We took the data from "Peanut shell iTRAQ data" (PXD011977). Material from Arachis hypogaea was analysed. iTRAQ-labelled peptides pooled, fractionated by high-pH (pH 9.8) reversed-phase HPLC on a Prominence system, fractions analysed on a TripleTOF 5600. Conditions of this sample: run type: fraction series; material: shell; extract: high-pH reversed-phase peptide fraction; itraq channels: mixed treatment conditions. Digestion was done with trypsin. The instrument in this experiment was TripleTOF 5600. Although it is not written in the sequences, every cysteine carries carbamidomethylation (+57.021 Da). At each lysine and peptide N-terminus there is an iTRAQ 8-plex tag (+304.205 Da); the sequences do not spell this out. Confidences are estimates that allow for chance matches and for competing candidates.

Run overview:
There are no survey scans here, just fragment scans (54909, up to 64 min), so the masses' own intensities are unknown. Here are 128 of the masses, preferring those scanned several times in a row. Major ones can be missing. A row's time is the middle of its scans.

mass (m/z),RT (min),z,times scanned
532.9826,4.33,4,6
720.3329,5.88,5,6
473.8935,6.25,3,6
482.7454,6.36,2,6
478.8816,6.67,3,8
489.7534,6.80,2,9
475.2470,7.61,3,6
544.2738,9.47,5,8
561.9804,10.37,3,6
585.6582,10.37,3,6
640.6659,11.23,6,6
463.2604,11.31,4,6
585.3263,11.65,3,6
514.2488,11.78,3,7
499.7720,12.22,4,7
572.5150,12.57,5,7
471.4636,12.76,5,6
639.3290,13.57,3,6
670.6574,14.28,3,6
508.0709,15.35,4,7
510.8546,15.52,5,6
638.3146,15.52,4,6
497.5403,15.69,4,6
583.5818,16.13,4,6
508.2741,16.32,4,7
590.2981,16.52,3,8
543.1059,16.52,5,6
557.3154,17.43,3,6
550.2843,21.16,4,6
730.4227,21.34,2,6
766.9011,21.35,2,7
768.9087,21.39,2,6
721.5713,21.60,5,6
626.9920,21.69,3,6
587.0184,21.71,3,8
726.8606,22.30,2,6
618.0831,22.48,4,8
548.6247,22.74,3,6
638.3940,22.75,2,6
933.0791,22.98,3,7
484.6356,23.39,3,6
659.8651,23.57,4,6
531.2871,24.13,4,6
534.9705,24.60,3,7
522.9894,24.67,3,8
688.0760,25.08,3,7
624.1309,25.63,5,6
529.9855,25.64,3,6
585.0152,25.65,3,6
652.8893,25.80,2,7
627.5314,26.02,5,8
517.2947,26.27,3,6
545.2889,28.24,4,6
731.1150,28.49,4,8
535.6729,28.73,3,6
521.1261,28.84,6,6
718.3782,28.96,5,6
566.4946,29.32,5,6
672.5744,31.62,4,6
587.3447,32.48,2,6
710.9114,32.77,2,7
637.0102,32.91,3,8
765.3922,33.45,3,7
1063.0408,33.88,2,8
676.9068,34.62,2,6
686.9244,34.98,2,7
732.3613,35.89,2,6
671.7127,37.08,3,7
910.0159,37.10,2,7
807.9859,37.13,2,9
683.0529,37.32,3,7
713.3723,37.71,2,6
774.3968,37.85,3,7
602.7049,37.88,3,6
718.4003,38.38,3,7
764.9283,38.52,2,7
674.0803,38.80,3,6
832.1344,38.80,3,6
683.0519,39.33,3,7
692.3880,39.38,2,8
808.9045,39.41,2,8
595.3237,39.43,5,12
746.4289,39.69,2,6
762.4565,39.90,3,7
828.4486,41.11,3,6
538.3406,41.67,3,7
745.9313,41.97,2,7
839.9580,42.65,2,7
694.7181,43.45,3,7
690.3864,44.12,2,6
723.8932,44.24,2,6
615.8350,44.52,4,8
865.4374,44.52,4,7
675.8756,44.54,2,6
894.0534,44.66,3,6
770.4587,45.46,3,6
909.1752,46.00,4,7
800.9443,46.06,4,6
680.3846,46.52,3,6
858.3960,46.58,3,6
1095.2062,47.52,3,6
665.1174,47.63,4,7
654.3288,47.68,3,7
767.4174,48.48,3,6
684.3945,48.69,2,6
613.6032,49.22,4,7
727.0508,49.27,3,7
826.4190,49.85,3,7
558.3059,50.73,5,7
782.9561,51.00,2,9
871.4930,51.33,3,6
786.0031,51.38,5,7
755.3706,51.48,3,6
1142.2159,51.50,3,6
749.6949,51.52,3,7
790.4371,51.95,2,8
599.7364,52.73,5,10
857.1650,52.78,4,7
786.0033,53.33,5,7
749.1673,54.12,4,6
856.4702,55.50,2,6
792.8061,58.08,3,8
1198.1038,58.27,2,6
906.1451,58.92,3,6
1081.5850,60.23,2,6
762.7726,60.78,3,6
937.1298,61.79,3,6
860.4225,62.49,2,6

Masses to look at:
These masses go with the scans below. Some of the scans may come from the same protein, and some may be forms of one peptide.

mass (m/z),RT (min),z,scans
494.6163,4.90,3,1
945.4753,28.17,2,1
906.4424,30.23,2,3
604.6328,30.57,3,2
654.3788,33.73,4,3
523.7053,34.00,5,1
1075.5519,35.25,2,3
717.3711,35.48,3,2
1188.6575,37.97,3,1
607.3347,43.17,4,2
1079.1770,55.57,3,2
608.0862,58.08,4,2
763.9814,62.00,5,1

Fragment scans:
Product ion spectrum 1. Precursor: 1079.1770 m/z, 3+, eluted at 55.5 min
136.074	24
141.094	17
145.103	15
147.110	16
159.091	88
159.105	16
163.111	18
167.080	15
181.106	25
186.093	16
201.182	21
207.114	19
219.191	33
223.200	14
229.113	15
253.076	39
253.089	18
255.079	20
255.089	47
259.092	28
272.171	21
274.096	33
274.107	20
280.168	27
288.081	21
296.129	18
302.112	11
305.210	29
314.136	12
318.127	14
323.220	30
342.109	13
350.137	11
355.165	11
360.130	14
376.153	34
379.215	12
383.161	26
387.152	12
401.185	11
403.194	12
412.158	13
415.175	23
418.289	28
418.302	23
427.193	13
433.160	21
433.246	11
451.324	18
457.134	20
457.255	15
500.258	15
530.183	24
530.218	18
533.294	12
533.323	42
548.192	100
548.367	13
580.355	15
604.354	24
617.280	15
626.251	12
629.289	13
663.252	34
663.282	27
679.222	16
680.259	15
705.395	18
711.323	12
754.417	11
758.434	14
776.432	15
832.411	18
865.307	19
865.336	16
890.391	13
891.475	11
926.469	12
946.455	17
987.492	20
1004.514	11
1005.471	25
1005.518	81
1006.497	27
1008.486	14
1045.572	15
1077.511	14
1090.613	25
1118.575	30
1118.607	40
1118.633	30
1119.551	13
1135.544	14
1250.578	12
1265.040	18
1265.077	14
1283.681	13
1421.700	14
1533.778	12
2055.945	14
Possible identities: none found

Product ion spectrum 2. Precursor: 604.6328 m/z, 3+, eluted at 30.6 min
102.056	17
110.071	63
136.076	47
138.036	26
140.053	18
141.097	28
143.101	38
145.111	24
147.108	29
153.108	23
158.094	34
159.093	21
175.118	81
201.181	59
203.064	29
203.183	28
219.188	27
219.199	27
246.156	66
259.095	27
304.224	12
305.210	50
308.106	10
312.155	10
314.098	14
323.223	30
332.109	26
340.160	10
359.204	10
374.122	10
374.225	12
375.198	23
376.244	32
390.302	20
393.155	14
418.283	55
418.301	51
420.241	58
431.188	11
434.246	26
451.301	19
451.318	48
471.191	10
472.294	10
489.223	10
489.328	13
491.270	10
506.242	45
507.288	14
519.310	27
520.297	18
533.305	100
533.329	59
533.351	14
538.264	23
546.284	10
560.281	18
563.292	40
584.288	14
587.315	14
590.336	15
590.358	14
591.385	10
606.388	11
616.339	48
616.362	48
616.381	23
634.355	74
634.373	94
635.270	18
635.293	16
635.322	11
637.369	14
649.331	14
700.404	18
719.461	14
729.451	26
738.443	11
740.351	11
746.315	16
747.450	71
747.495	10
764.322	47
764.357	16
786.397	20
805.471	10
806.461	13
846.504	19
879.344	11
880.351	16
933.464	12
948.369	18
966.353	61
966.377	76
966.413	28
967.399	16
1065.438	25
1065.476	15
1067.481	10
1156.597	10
Possible identities:
1. IDTLVSDEEMEAR (prob. 99%)
Source protein: dihydroxy-acid dehydratase (Ahy_A04g021271, A0A445DJW8)
Peak assignments: b3 at 634.373 | y1 at 175.118 | y8 at 966.377 | b4 at 747.450 | y2 at 246.156 | b2 at 533.329 | b1 at 418.301 | whole tag at 305.210 | b3-H2O at 616.362 | y6 at 764.322 | y4 at 506.242 | y1-NH3 at 158.094 | int. SDE at 332.109 | b4-H2O at 729.451 | y9 at 1065.438 | y3 at 375.198 | a1 at 390.302 | y8-H2O at 948.369 | imm(E) at 102.056 | y5 at 635.293 | y6-H2O at 746.315 | int. SDE-H2O at 314.098 | a4 at 719.461 | a3 at 606.388 | y7 at 879.344 | int. DEE at 374.122

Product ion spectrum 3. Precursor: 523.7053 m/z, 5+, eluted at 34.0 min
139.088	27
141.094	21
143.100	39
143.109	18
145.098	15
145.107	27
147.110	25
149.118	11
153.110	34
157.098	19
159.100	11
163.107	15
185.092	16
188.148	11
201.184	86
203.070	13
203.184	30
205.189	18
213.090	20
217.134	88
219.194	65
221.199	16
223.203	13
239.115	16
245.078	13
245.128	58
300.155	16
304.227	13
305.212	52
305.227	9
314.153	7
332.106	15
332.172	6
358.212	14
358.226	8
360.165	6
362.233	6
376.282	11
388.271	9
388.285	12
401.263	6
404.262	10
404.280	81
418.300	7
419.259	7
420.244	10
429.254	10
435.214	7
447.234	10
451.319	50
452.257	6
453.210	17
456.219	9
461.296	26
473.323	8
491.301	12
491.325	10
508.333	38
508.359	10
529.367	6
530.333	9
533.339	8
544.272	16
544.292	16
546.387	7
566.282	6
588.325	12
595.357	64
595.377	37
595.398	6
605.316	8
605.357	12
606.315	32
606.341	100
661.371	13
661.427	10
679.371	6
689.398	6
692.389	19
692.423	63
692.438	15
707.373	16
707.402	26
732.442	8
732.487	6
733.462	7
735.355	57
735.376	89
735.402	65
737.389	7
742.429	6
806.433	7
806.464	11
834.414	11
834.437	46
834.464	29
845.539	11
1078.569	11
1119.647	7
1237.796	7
Possible identities:
1. VSDEVPFLADLKPSGK (prob. 99%)
Source protein: dihydroxy-acid dehydratase (Ahy_A04g021271, A0A445DJW8)
Peak assignments: b3 at 606.341 | b4 at 735.376 | b1 at 404.280 | y4 at 692.423 | whole tag at 305.212 | y1 at 451.319 | y2 at 508.333 | y3 at 595.377 | b5 at 834.464 | int. LAD at 300.155 | int. PFLAD at 544.272 | int. SDE at 332.106 | int. PFL at 358.212 | b3-H2O at 588.325 | a1 at 376.282 | b7 at 1078.569 | y6 at 1237.796

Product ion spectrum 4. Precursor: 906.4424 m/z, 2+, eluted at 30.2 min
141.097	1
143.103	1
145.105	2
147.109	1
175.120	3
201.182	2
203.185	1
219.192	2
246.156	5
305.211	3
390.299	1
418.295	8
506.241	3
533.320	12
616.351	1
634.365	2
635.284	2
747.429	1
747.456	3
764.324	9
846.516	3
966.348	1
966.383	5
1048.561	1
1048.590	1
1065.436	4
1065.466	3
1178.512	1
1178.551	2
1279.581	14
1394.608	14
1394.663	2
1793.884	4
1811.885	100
Same neutral mass as scan 2, at another charge and at about the same time. The peaks in common include that scan's b3, b4, y1, y2, y4, y5, y6 and y8.
Possible identities:
1. IDTLVSDEEMEAR (prob. 99%)
Source protein: dihydroxy-acid dehydratase (Ahy_A04g021271, A0A445DJW8)
Peak assignments: y11 at 1279.581 | y12 at 1394.608 | b2 at 533.320 | y6 at 764.324 | b1 at 418.295 | y2 at 246.156 | y8 at 966.383 | b4 at 747.456 | y9 at 1065.466 | b5 at 846.516 | y4 at 506.241 | whole tag at 305.211 | y1 at 175.120 | b3 at 634.365 | y5 at 635.284 | y10 at 1178.551 | a1 at 390.299 | b7 at 1048.590 | b3-H2O at 616.351

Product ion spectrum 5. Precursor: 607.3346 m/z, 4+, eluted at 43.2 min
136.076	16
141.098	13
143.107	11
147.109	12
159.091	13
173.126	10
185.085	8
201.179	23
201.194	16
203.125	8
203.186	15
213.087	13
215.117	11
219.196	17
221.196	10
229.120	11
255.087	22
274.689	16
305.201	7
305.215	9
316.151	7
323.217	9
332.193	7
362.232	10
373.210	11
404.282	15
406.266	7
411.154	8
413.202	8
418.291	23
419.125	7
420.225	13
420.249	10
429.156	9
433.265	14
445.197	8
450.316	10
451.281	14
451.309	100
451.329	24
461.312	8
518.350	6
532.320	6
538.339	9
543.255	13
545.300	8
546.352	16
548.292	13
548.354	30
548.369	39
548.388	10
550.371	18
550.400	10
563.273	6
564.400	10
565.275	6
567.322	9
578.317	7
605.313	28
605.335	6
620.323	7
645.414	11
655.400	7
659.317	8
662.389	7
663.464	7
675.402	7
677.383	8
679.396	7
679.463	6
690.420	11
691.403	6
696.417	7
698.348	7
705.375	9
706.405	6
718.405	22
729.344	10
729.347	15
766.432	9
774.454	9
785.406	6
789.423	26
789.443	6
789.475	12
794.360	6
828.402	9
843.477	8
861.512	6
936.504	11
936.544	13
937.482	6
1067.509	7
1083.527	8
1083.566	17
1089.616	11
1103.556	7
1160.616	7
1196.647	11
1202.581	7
Possible identities:
1. GADGIAFFIAAPDSQIPK (prob. 99%)
Source protein: Mannose/glucose-binding lectin (B4UWC8)
Peak assignments: y1 at 451.309 | y2 at 548.369 | b4 at 605.313 | b5 at 718.405 | b8 at 1083.566 | y2++ at 274.689 | b2 at 433.265 | b3 at 548.292 | b9 at 1196.647 | b7 at 936.504 | b1 at 362.232 | b6 at 789.443

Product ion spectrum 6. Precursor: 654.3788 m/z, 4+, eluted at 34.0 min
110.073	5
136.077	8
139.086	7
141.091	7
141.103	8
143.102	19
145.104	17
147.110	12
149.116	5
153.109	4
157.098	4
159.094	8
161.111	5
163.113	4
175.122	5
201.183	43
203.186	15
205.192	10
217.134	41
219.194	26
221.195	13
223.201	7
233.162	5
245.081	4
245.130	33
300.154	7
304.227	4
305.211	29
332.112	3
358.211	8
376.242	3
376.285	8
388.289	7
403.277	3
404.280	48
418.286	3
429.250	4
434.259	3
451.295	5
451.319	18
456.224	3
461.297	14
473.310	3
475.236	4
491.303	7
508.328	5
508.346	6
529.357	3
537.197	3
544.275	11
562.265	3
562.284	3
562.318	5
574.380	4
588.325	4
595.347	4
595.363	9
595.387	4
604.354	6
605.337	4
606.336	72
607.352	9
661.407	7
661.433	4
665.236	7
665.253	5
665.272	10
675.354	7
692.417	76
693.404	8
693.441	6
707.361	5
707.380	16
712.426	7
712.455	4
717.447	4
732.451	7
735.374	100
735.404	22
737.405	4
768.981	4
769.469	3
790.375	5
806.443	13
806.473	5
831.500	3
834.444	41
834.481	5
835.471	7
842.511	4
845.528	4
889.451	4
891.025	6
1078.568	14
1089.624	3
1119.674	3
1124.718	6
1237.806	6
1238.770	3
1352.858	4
The same neutral mass as scan 3, in a different charge state and at about the same time. The peaks in common include that scan's b3, b4, b7, y1, y2, y3, y4 and y6.
Possible identities:
1. VSDEVPFLADLKPSGK (prob. 99%)
Source protein: dihydroxy-acid dehydratase (Ahy_A04g021271, A0A445DJW8)
Peak assignments: b4 at 735.374 | y4 at 692.417 | b3 at 606.336 | b1 at 404.280 | b5 at 834.444 | whole tag at 305.211 | y1 at 451.319 | a4 at 707.380 | b7 at 1078.568 | int. PFLAD at 544.275 | y3 at 595.363 | int. PFL at 358.211 | a1 at 376.285 | y8++ at 712.426 | b2 at 491.303 | int. ADLK at 732.451 | int. LAD at 300.154 | y6 at 1237.806 | y5 at 1124.718 | y2 at 508.346 | y11++ at 891.025 | int. PFLA at 429.250 | b3-H2O at 588.325 | y9++ at 768.981 | y10++ at 842.511 | y7 at 1352.858 | b2-H2O at 473.310

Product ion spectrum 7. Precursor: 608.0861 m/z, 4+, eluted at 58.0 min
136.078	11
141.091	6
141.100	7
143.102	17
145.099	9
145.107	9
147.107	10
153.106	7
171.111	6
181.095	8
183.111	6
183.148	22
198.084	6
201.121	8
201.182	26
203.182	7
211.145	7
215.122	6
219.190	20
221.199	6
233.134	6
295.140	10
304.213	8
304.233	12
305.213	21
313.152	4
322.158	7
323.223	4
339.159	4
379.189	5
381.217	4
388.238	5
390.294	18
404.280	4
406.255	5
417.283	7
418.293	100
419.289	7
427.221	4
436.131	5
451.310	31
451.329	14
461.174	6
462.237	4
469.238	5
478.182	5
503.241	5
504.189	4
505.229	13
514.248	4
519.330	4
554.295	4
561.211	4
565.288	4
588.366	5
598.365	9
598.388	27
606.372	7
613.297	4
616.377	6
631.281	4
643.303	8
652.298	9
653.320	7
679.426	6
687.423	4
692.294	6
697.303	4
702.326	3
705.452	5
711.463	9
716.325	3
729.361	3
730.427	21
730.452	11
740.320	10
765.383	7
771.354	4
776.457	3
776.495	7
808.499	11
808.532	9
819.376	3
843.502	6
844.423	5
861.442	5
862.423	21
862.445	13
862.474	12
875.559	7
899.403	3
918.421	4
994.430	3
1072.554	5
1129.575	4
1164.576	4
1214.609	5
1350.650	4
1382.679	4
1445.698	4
Possible identities: unknown

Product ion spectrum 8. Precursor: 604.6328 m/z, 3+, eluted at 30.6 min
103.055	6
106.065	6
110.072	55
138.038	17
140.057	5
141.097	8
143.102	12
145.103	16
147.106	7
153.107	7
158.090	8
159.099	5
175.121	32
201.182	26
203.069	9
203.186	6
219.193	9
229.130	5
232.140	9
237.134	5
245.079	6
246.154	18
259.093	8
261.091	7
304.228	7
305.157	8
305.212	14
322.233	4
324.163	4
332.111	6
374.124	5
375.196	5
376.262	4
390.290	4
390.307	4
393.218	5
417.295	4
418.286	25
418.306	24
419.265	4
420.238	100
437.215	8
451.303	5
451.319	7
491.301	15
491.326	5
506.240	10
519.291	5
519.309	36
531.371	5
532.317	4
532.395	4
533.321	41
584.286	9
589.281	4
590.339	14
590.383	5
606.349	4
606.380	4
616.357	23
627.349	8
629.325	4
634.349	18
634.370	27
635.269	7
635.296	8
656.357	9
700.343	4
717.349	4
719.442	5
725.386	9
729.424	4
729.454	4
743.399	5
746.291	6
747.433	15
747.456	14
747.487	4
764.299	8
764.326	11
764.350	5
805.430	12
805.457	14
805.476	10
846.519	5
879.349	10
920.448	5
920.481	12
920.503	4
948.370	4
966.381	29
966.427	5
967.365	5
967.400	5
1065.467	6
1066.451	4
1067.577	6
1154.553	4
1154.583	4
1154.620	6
Same precursor as scan 2 and at about the same time. Recurring here: that scan's b4, y1, y2, y3, y4, y6, y7 and y8.
Possible identities:
1. IDTLVSDEEMEAR (prob. 98%)
Source protein: dihydroxy-acid dehydratase (Ahy_A04g021271, A0A445DJW8)
Peak assignments: b2 at 533.321 | y1 at 175.121 | y8 at 966.381 | b3 at 634.370 | b3-H2O at 616.357 | y2 at 246.154 | whole tag at 305.212 | b4 at 747.456 | y6 at 764.326 | y4 at 506.240 | y7 at 879.349 | y1-NH3 at 158.090 | int. SDE at 332.111 | y9 at 1065.467 | y2-NH3 at 229.130 | y3 at 375.196 | b5 at 846.519 | a3 at 606.380 | y8-H2O at 948.370 | a1 at 390.307 | b4-H2O at 729.454

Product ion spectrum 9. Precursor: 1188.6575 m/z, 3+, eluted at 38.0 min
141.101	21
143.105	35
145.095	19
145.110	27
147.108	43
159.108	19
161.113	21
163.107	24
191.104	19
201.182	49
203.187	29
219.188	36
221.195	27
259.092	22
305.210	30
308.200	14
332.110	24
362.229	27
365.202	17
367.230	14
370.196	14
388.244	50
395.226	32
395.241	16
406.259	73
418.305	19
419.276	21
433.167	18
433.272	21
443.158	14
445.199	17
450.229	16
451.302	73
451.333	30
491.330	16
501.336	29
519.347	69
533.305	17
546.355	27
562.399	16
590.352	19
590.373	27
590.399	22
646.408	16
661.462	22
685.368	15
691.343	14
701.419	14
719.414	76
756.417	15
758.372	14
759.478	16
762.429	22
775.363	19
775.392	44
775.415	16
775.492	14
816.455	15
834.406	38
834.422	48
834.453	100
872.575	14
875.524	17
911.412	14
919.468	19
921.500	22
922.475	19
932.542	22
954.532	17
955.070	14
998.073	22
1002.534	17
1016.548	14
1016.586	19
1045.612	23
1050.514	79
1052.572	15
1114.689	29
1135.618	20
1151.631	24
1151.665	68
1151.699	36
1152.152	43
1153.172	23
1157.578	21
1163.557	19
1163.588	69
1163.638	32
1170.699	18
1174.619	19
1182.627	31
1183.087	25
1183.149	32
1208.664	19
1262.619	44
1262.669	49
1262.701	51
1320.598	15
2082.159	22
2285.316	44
Possible identities:
1. TLAEN[Deamidated]SELVPPLSPGQEIIRPIENPIK (prob. 99%)
Source protein: dihydroxy-acid dehydratase (Ahy_A04g021271, A0A445DJW8)
Peak assignments: b5 at 834.453 | b7 at 1050.514 | b4 at 719.414 | b1 at 406.259 | b2 at 519.347 | b8 at 1163.588 | y18++ at 1151.665 | y4++ at 388.244 | b9 at 1262.669 | y18-NH3 at 2285.316 | int. PPLS at 395.226 | whole tag at 305.210 | b2-H2O at 501.336 | y7 at 1114.689 | b3 at 590.373 | y16-H2O++ at 1045.612 | y3 at 661.462 | b6 at 921.500 | y15++ at 998.073 | b5-H2O at 816.455 | y4 at 775.492 | b4-H2O at 701.419

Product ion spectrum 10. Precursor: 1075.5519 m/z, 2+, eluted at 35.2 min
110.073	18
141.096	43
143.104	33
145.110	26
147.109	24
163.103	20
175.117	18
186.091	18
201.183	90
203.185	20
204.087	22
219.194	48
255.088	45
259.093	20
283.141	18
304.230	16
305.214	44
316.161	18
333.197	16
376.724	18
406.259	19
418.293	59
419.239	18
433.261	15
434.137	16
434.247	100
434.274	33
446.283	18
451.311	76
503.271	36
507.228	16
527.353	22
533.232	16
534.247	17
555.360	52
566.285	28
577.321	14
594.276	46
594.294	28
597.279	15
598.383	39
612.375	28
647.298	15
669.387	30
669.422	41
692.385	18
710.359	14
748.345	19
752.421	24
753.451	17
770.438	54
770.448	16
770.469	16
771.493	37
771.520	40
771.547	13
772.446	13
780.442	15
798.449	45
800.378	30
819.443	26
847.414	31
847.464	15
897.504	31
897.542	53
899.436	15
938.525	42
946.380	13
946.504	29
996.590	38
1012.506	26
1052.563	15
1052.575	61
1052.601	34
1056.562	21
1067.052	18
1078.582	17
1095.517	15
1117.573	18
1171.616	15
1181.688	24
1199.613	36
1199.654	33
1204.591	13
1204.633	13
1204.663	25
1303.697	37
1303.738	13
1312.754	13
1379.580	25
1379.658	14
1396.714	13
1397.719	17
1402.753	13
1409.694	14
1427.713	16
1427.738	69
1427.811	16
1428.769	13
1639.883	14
Possible identities:
1. ECPGVVSCADILVLSAR (prob. 90%)
Source protein: Peroxidase (Ahy_B01g055920, A0A445AXH1)
Peak assignments: b1 at 434.247 | y7 at 771.520 | y12 at 1303.697 | b5 at 847.414 | b6 at 946.504 | a2 at 566.285 | b2 at 594.294 | a1 at 406.259 | b4 at 748.345 | y1 at 175.117 | y3-NH3 at 316.161 | precursor-NH3++ at 1067.052 | y13 at 1402.753 | y11 at 1204.633

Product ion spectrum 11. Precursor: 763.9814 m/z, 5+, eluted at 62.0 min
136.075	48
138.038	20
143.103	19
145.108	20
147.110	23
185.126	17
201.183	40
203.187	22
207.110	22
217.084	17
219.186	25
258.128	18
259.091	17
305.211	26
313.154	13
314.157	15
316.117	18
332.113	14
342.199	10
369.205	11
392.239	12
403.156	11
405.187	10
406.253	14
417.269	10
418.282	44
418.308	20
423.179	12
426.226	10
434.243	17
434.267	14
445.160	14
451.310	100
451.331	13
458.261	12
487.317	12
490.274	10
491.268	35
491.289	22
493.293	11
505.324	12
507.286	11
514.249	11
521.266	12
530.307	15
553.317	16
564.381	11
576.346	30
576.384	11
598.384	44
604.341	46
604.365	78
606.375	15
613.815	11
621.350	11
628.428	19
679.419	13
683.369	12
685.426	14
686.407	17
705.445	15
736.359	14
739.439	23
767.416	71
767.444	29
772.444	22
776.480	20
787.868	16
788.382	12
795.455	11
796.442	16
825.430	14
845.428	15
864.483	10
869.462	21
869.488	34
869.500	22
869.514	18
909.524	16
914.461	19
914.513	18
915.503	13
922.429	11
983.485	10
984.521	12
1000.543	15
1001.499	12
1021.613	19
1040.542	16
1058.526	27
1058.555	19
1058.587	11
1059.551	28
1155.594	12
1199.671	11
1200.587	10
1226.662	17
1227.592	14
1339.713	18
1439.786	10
Possible identities:
1. EGLYFSGPALVFEGEESMIAAISEDPSSFK (prob. 90%)
Source protein: dihydroxy-acid dehydratase (Ahy_A04g021271, A0A445DJW8)
Peak assignments: y1 at 451.310 | b3 at 604.365 | b4 at 767.416 | imm(Y) at 136.075 | y2 at 598.384 | b2 at 491.268 | whole tag at 305.211 | y4 at 772.444 | y5 at 869.500 | b7 at 1058.555 | b10 at 1339.713 | b7-H2O at 1040.542 | y3 at 685.426 | a1 at 406.253 | y6 at 984.521 | b8 at 1155.594 | y8 at 1200.587

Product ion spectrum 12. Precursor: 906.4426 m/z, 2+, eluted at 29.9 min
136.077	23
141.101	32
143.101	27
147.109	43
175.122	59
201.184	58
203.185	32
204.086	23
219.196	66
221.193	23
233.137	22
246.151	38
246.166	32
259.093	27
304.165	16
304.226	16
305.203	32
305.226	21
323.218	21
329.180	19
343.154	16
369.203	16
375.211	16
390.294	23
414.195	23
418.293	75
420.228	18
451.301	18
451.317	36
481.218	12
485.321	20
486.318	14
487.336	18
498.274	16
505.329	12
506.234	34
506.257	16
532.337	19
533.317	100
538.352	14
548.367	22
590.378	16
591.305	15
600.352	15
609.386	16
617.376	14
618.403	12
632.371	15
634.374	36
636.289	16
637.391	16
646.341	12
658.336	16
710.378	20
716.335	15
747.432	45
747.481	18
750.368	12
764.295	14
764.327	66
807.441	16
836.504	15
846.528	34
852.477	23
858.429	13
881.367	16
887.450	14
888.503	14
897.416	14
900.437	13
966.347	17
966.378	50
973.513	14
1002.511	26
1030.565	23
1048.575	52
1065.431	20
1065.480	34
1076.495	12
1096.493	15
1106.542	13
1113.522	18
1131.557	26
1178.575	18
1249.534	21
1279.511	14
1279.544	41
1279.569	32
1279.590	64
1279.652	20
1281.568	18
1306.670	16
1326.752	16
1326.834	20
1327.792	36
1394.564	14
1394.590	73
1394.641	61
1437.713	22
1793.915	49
Same precursor as scan 4 and at about the same time. Shared peaks include scan 4's b5, b7, y1, y4, y6, y8, y11 and y12.
Possible identities:
1. IDTLVSDEEMEAR (prob. 99%)
Source protein: dihydroxy-acid dehydratase (Ahy_A04g021271, A0A445DJW8)
Peak assignments: b2 at 533.317 | b1 at 418.293 | y12 at 1394.590 | y6 at 764.327 | y11 at 1279.590 | y1 at 175.122 | b7 at 1048.575 | y8 at 966.378 | b3 at 634.374 | b5 at 846.528 | y4 at 506.234 | b7-H2O at 1030.565 | a1 at 390.294 | b10 at 1437.713 | y9 at 1065.431 | b9 at 1306.670 | a2 at 505.329

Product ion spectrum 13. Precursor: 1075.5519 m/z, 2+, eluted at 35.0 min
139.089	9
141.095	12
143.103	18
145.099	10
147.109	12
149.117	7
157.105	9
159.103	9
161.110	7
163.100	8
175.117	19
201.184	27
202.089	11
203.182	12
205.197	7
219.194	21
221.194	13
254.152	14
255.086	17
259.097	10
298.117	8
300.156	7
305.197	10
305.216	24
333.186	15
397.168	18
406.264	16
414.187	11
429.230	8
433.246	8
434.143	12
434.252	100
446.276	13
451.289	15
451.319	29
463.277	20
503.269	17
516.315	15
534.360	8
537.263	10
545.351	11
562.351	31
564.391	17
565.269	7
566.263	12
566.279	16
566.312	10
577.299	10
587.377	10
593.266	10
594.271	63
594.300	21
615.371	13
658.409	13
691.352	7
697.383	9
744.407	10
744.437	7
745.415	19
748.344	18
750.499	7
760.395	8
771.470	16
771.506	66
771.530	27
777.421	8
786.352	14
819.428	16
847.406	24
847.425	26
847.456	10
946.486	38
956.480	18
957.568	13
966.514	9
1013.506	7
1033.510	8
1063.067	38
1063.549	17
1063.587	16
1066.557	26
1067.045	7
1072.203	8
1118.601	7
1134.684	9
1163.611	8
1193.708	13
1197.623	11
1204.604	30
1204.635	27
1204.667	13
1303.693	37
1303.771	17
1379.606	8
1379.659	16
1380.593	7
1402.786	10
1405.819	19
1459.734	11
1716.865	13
The same precursor as scan 10 and at about the same time. Recurring here: scan 10's b1, b4, b5, b6, y1, y7, y11 and y12.
Possible identities:
1. ECPGVVSCADILVLSAR (prob. 99%)
Source protein: Peroxidase (Ahy_B01g055920, A0A445AXH1)
Peak assignments: b1 at 434.252 | y7 at 771.506 | b2 at 594.271 | b6 at 946.486 | y12 at 1303.693 | y11 at 1204.635 | b5 at 847.425 | precursor-H2O++ at 1066.557 | y11-NH3++ at 594.300 | y1 at 175.117 | b4 at 748.344 | a2 at 566.279 | a1 at 406.264 | a5 at 819.428 | y3 at 333.186 | y6 at 658.409 | y4 at 446.276 | y9 at 957.568 | y16 at 1716.865 | y5 at 545.351 | y13 at 1402.786 | b10 at 1379.606 | b7 at 1033.510 | b3 at 691.352 | int. ADI at 300.156 | precursor-NH3++ at 1067.045

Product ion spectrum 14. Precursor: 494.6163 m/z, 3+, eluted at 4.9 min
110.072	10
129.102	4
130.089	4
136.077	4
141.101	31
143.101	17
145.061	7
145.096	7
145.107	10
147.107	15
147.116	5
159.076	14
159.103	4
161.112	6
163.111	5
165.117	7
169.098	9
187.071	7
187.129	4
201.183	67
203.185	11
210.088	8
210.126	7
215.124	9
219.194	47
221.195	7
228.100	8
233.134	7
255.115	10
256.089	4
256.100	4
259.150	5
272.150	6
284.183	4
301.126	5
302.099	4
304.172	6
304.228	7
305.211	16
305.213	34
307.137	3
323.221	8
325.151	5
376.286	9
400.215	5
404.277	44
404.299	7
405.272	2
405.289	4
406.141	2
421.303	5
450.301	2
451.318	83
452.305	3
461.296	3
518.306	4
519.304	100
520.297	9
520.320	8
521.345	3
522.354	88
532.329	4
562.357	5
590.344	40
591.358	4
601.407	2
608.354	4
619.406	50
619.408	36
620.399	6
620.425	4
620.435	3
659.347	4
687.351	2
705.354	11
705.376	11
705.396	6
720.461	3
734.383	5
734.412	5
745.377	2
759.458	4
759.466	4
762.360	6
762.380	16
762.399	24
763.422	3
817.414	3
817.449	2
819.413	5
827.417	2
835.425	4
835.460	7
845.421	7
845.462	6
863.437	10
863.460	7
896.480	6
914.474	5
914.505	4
Possible identities:
1. VDAN[Deamidated]GTPAK (prob. 99%)
Source protein: Mannose/glucose-binding lectin (B4UWC8)
Peak assignments: b2 at 519.304 | y2 at 522.354 | y1 at 451.318 | b1 at 404.277 | b3 at 590.344 | y3 at 619.408 | whole tag at 305.213 | b5 at 762.399 | b4 at 705.376 | b6 at 863.437 | a1 at 376.286 | b6-H2O at 845.421 | a3 at 562.357 | int. DAN[Deamidated] at 302.099 | y5-H2O at 759.466 | y4 at 720.461 | b4-H2O at 687.351 | b5-NH3 at 745.377

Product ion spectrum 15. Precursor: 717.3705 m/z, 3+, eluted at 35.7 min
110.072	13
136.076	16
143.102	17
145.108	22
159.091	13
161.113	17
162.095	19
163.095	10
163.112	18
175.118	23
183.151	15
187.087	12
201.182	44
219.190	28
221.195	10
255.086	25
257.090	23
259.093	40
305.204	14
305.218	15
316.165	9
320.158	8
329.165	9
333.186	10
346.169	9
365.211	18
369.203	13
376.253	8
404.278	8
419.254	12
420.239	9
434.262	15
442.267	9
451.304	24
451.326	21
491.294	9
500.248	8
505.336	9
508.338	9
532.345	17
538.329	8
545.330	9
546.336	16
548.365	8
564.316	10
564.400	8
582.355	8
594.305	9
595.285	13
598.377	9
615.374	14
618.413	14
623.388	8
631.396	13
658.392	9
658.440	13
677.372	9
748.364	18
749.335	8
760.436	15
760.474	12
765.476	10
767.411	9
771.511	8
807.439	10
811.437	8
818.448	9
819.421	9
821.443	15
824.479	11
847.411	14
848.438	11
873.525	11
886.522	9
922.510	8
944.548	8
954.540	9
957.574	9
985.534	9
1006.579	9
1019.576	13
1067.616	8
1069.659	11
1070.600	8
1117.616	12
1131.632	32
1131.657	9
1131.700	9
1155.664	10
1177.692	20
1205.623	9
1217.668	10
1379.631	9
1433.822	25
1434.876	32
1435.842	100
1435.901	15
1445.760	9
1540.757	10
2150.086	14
The same neutral mass as scan 13, in a different charge state. The peaks in common include scan 13's b1, b10, y1, y3, y7 and y9.
Possible identities:
1. ECPGVVSCADILVLSAR (prob. 90%)
Source protein: Peroxidase (Ahy_B01g055920, A0A445AXH1)
Peak assignments: y1 at 175.118 | b4 at 748.364 | b1 at 434.262 | y10 at 1117.616 | y3 at 333.186 | y5 at 545.330 | y9 at 957.574 | b10 at 1379.631 | y8 at 886.522 | y11-NH3++ at 594.305 | y3-NH3 at 316.165 | y7 at 771.511

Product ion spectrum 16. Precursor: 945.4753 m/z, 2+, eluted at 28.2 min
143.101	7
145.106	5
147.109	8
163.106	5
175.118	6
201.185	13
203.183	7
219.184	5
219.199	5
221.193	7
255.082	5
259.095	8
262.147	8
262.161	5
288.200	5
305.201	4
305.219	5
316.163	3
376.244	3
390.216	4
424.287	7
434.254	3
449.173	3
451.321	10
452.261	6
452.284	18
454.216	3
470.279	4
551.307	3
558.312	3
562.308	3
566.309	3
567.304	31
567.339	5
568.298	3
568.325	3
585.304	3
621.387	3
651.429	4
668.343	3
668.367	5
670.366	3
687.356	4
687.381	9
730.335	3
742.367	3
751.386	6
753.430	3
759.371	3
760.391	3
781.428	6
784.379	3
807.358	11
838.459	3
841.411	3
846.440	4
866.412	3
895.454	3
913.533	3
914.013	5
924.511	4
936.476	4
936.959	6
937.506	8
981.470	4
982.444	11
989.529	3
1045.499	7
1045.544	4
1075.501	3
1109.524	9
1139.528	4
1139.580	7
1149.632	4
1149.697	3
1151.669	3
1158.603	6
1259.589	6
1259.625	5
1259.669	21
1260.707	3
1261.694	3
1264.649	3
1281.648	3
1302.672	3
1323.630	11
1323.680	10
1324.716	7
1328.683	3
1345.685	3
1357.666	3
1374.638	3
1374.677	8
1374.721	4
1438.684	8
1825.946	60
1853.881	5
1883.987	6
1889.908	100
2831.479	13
Possible identities:
1. FN[Deamidated]TIGVSDAISM[Oxidation]GTR (prob. 99%)
Source protein: dihydroxy-acid dehydratase (Ahy_A04g021271, A0A445DJW8)
Peak assignments: b2 at 567.304 | b1 at 452.284 | y13 at 1323.680 | y7-CH4SO at 687.381 | y11 at 1109.524 | y14-CH4SO at 1374.677 | y14 at 1438.684 | a1 at 424.287 | b8 at 1139.580 | precursor-NH3++ at 936.959 | b4 at 781.428 | y1 at 175.118 | y7 at 751.386 | b3 at 668.367 | precursor-H2O++ at 936.476 | b5 at 838.459 | y3-NH3 at 316.163 | y8 at 866.412

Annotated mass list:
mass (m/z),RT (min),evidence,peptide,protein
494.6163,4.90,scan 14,VDAN[Deamidated]GTPAK,Mannose/glucose-binding lectin (B4UWC8)
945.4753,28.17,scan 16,FN[Deamidated]TIGVSDAISM[Oxidation]GTR,dihydroxy-acid dehydratase (A0A445DJW8)
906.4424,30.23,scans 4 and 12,IDTLVSDEEMEAR,dihydroxy-acid dehydratase (A0A445DJW8)
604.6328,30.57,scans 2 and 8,IDTLVSDEEMEAR,dihydroxy-acid dehydratase (A0A445DJW8)
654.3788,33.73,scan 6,VSDEVPFLADLKPSGK,dihydroxy-acid dehydratase (A0A445DJW8)
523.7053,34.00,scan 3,VSDEVPFLADLKPSGK,dihydroxy-acid dehydratase (A0A445DJW8)
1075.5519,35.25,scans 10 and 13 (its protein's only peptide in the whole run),ECPGVVSCADILVLSAR,Peroxidase (A0A445AXH1) (rests on one peptide)
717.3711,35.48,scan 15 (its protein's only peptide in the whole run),ECPGVVSCADILVLSAR,Peroxidase (A0A445AXH1) (rests on one peptide)
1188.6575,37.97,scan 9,TLAEN[Deamidated]SELVPPLSPGQEIIRPIENPIK,dihydroxy-acid dehydratase (A0A445DJW8)
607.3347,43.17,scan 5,GADGIAFFIAAPDSQIPK,Mannose/glucose-binding lectin (B4UWC8)
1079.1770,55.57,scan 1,no label,-
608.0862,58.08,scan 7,no label,-
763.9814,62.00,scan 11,EGLYFSGPALVFEGEESMIAAISEDPSSFK,dihydroxy-acid dehydratase (A0A445DJW8)

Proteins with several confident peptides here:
- Scans 2, 3, 4, 6, 8, 9, 11, 12 and 16: 5 peptides of dihydroxy-acid dehydratase (Ahy_A04g021271, A0A445DJW8). These scans cover residues 123-137, 345-360, 396-422, 447-476 and 560-572 of its 606 residues.
- Scans 5 and 14: 2 peptides of Mannose/glucose-binding lectin (B4UWC8). These scans cover residues 64-72 and 112-129 of its 242 residues.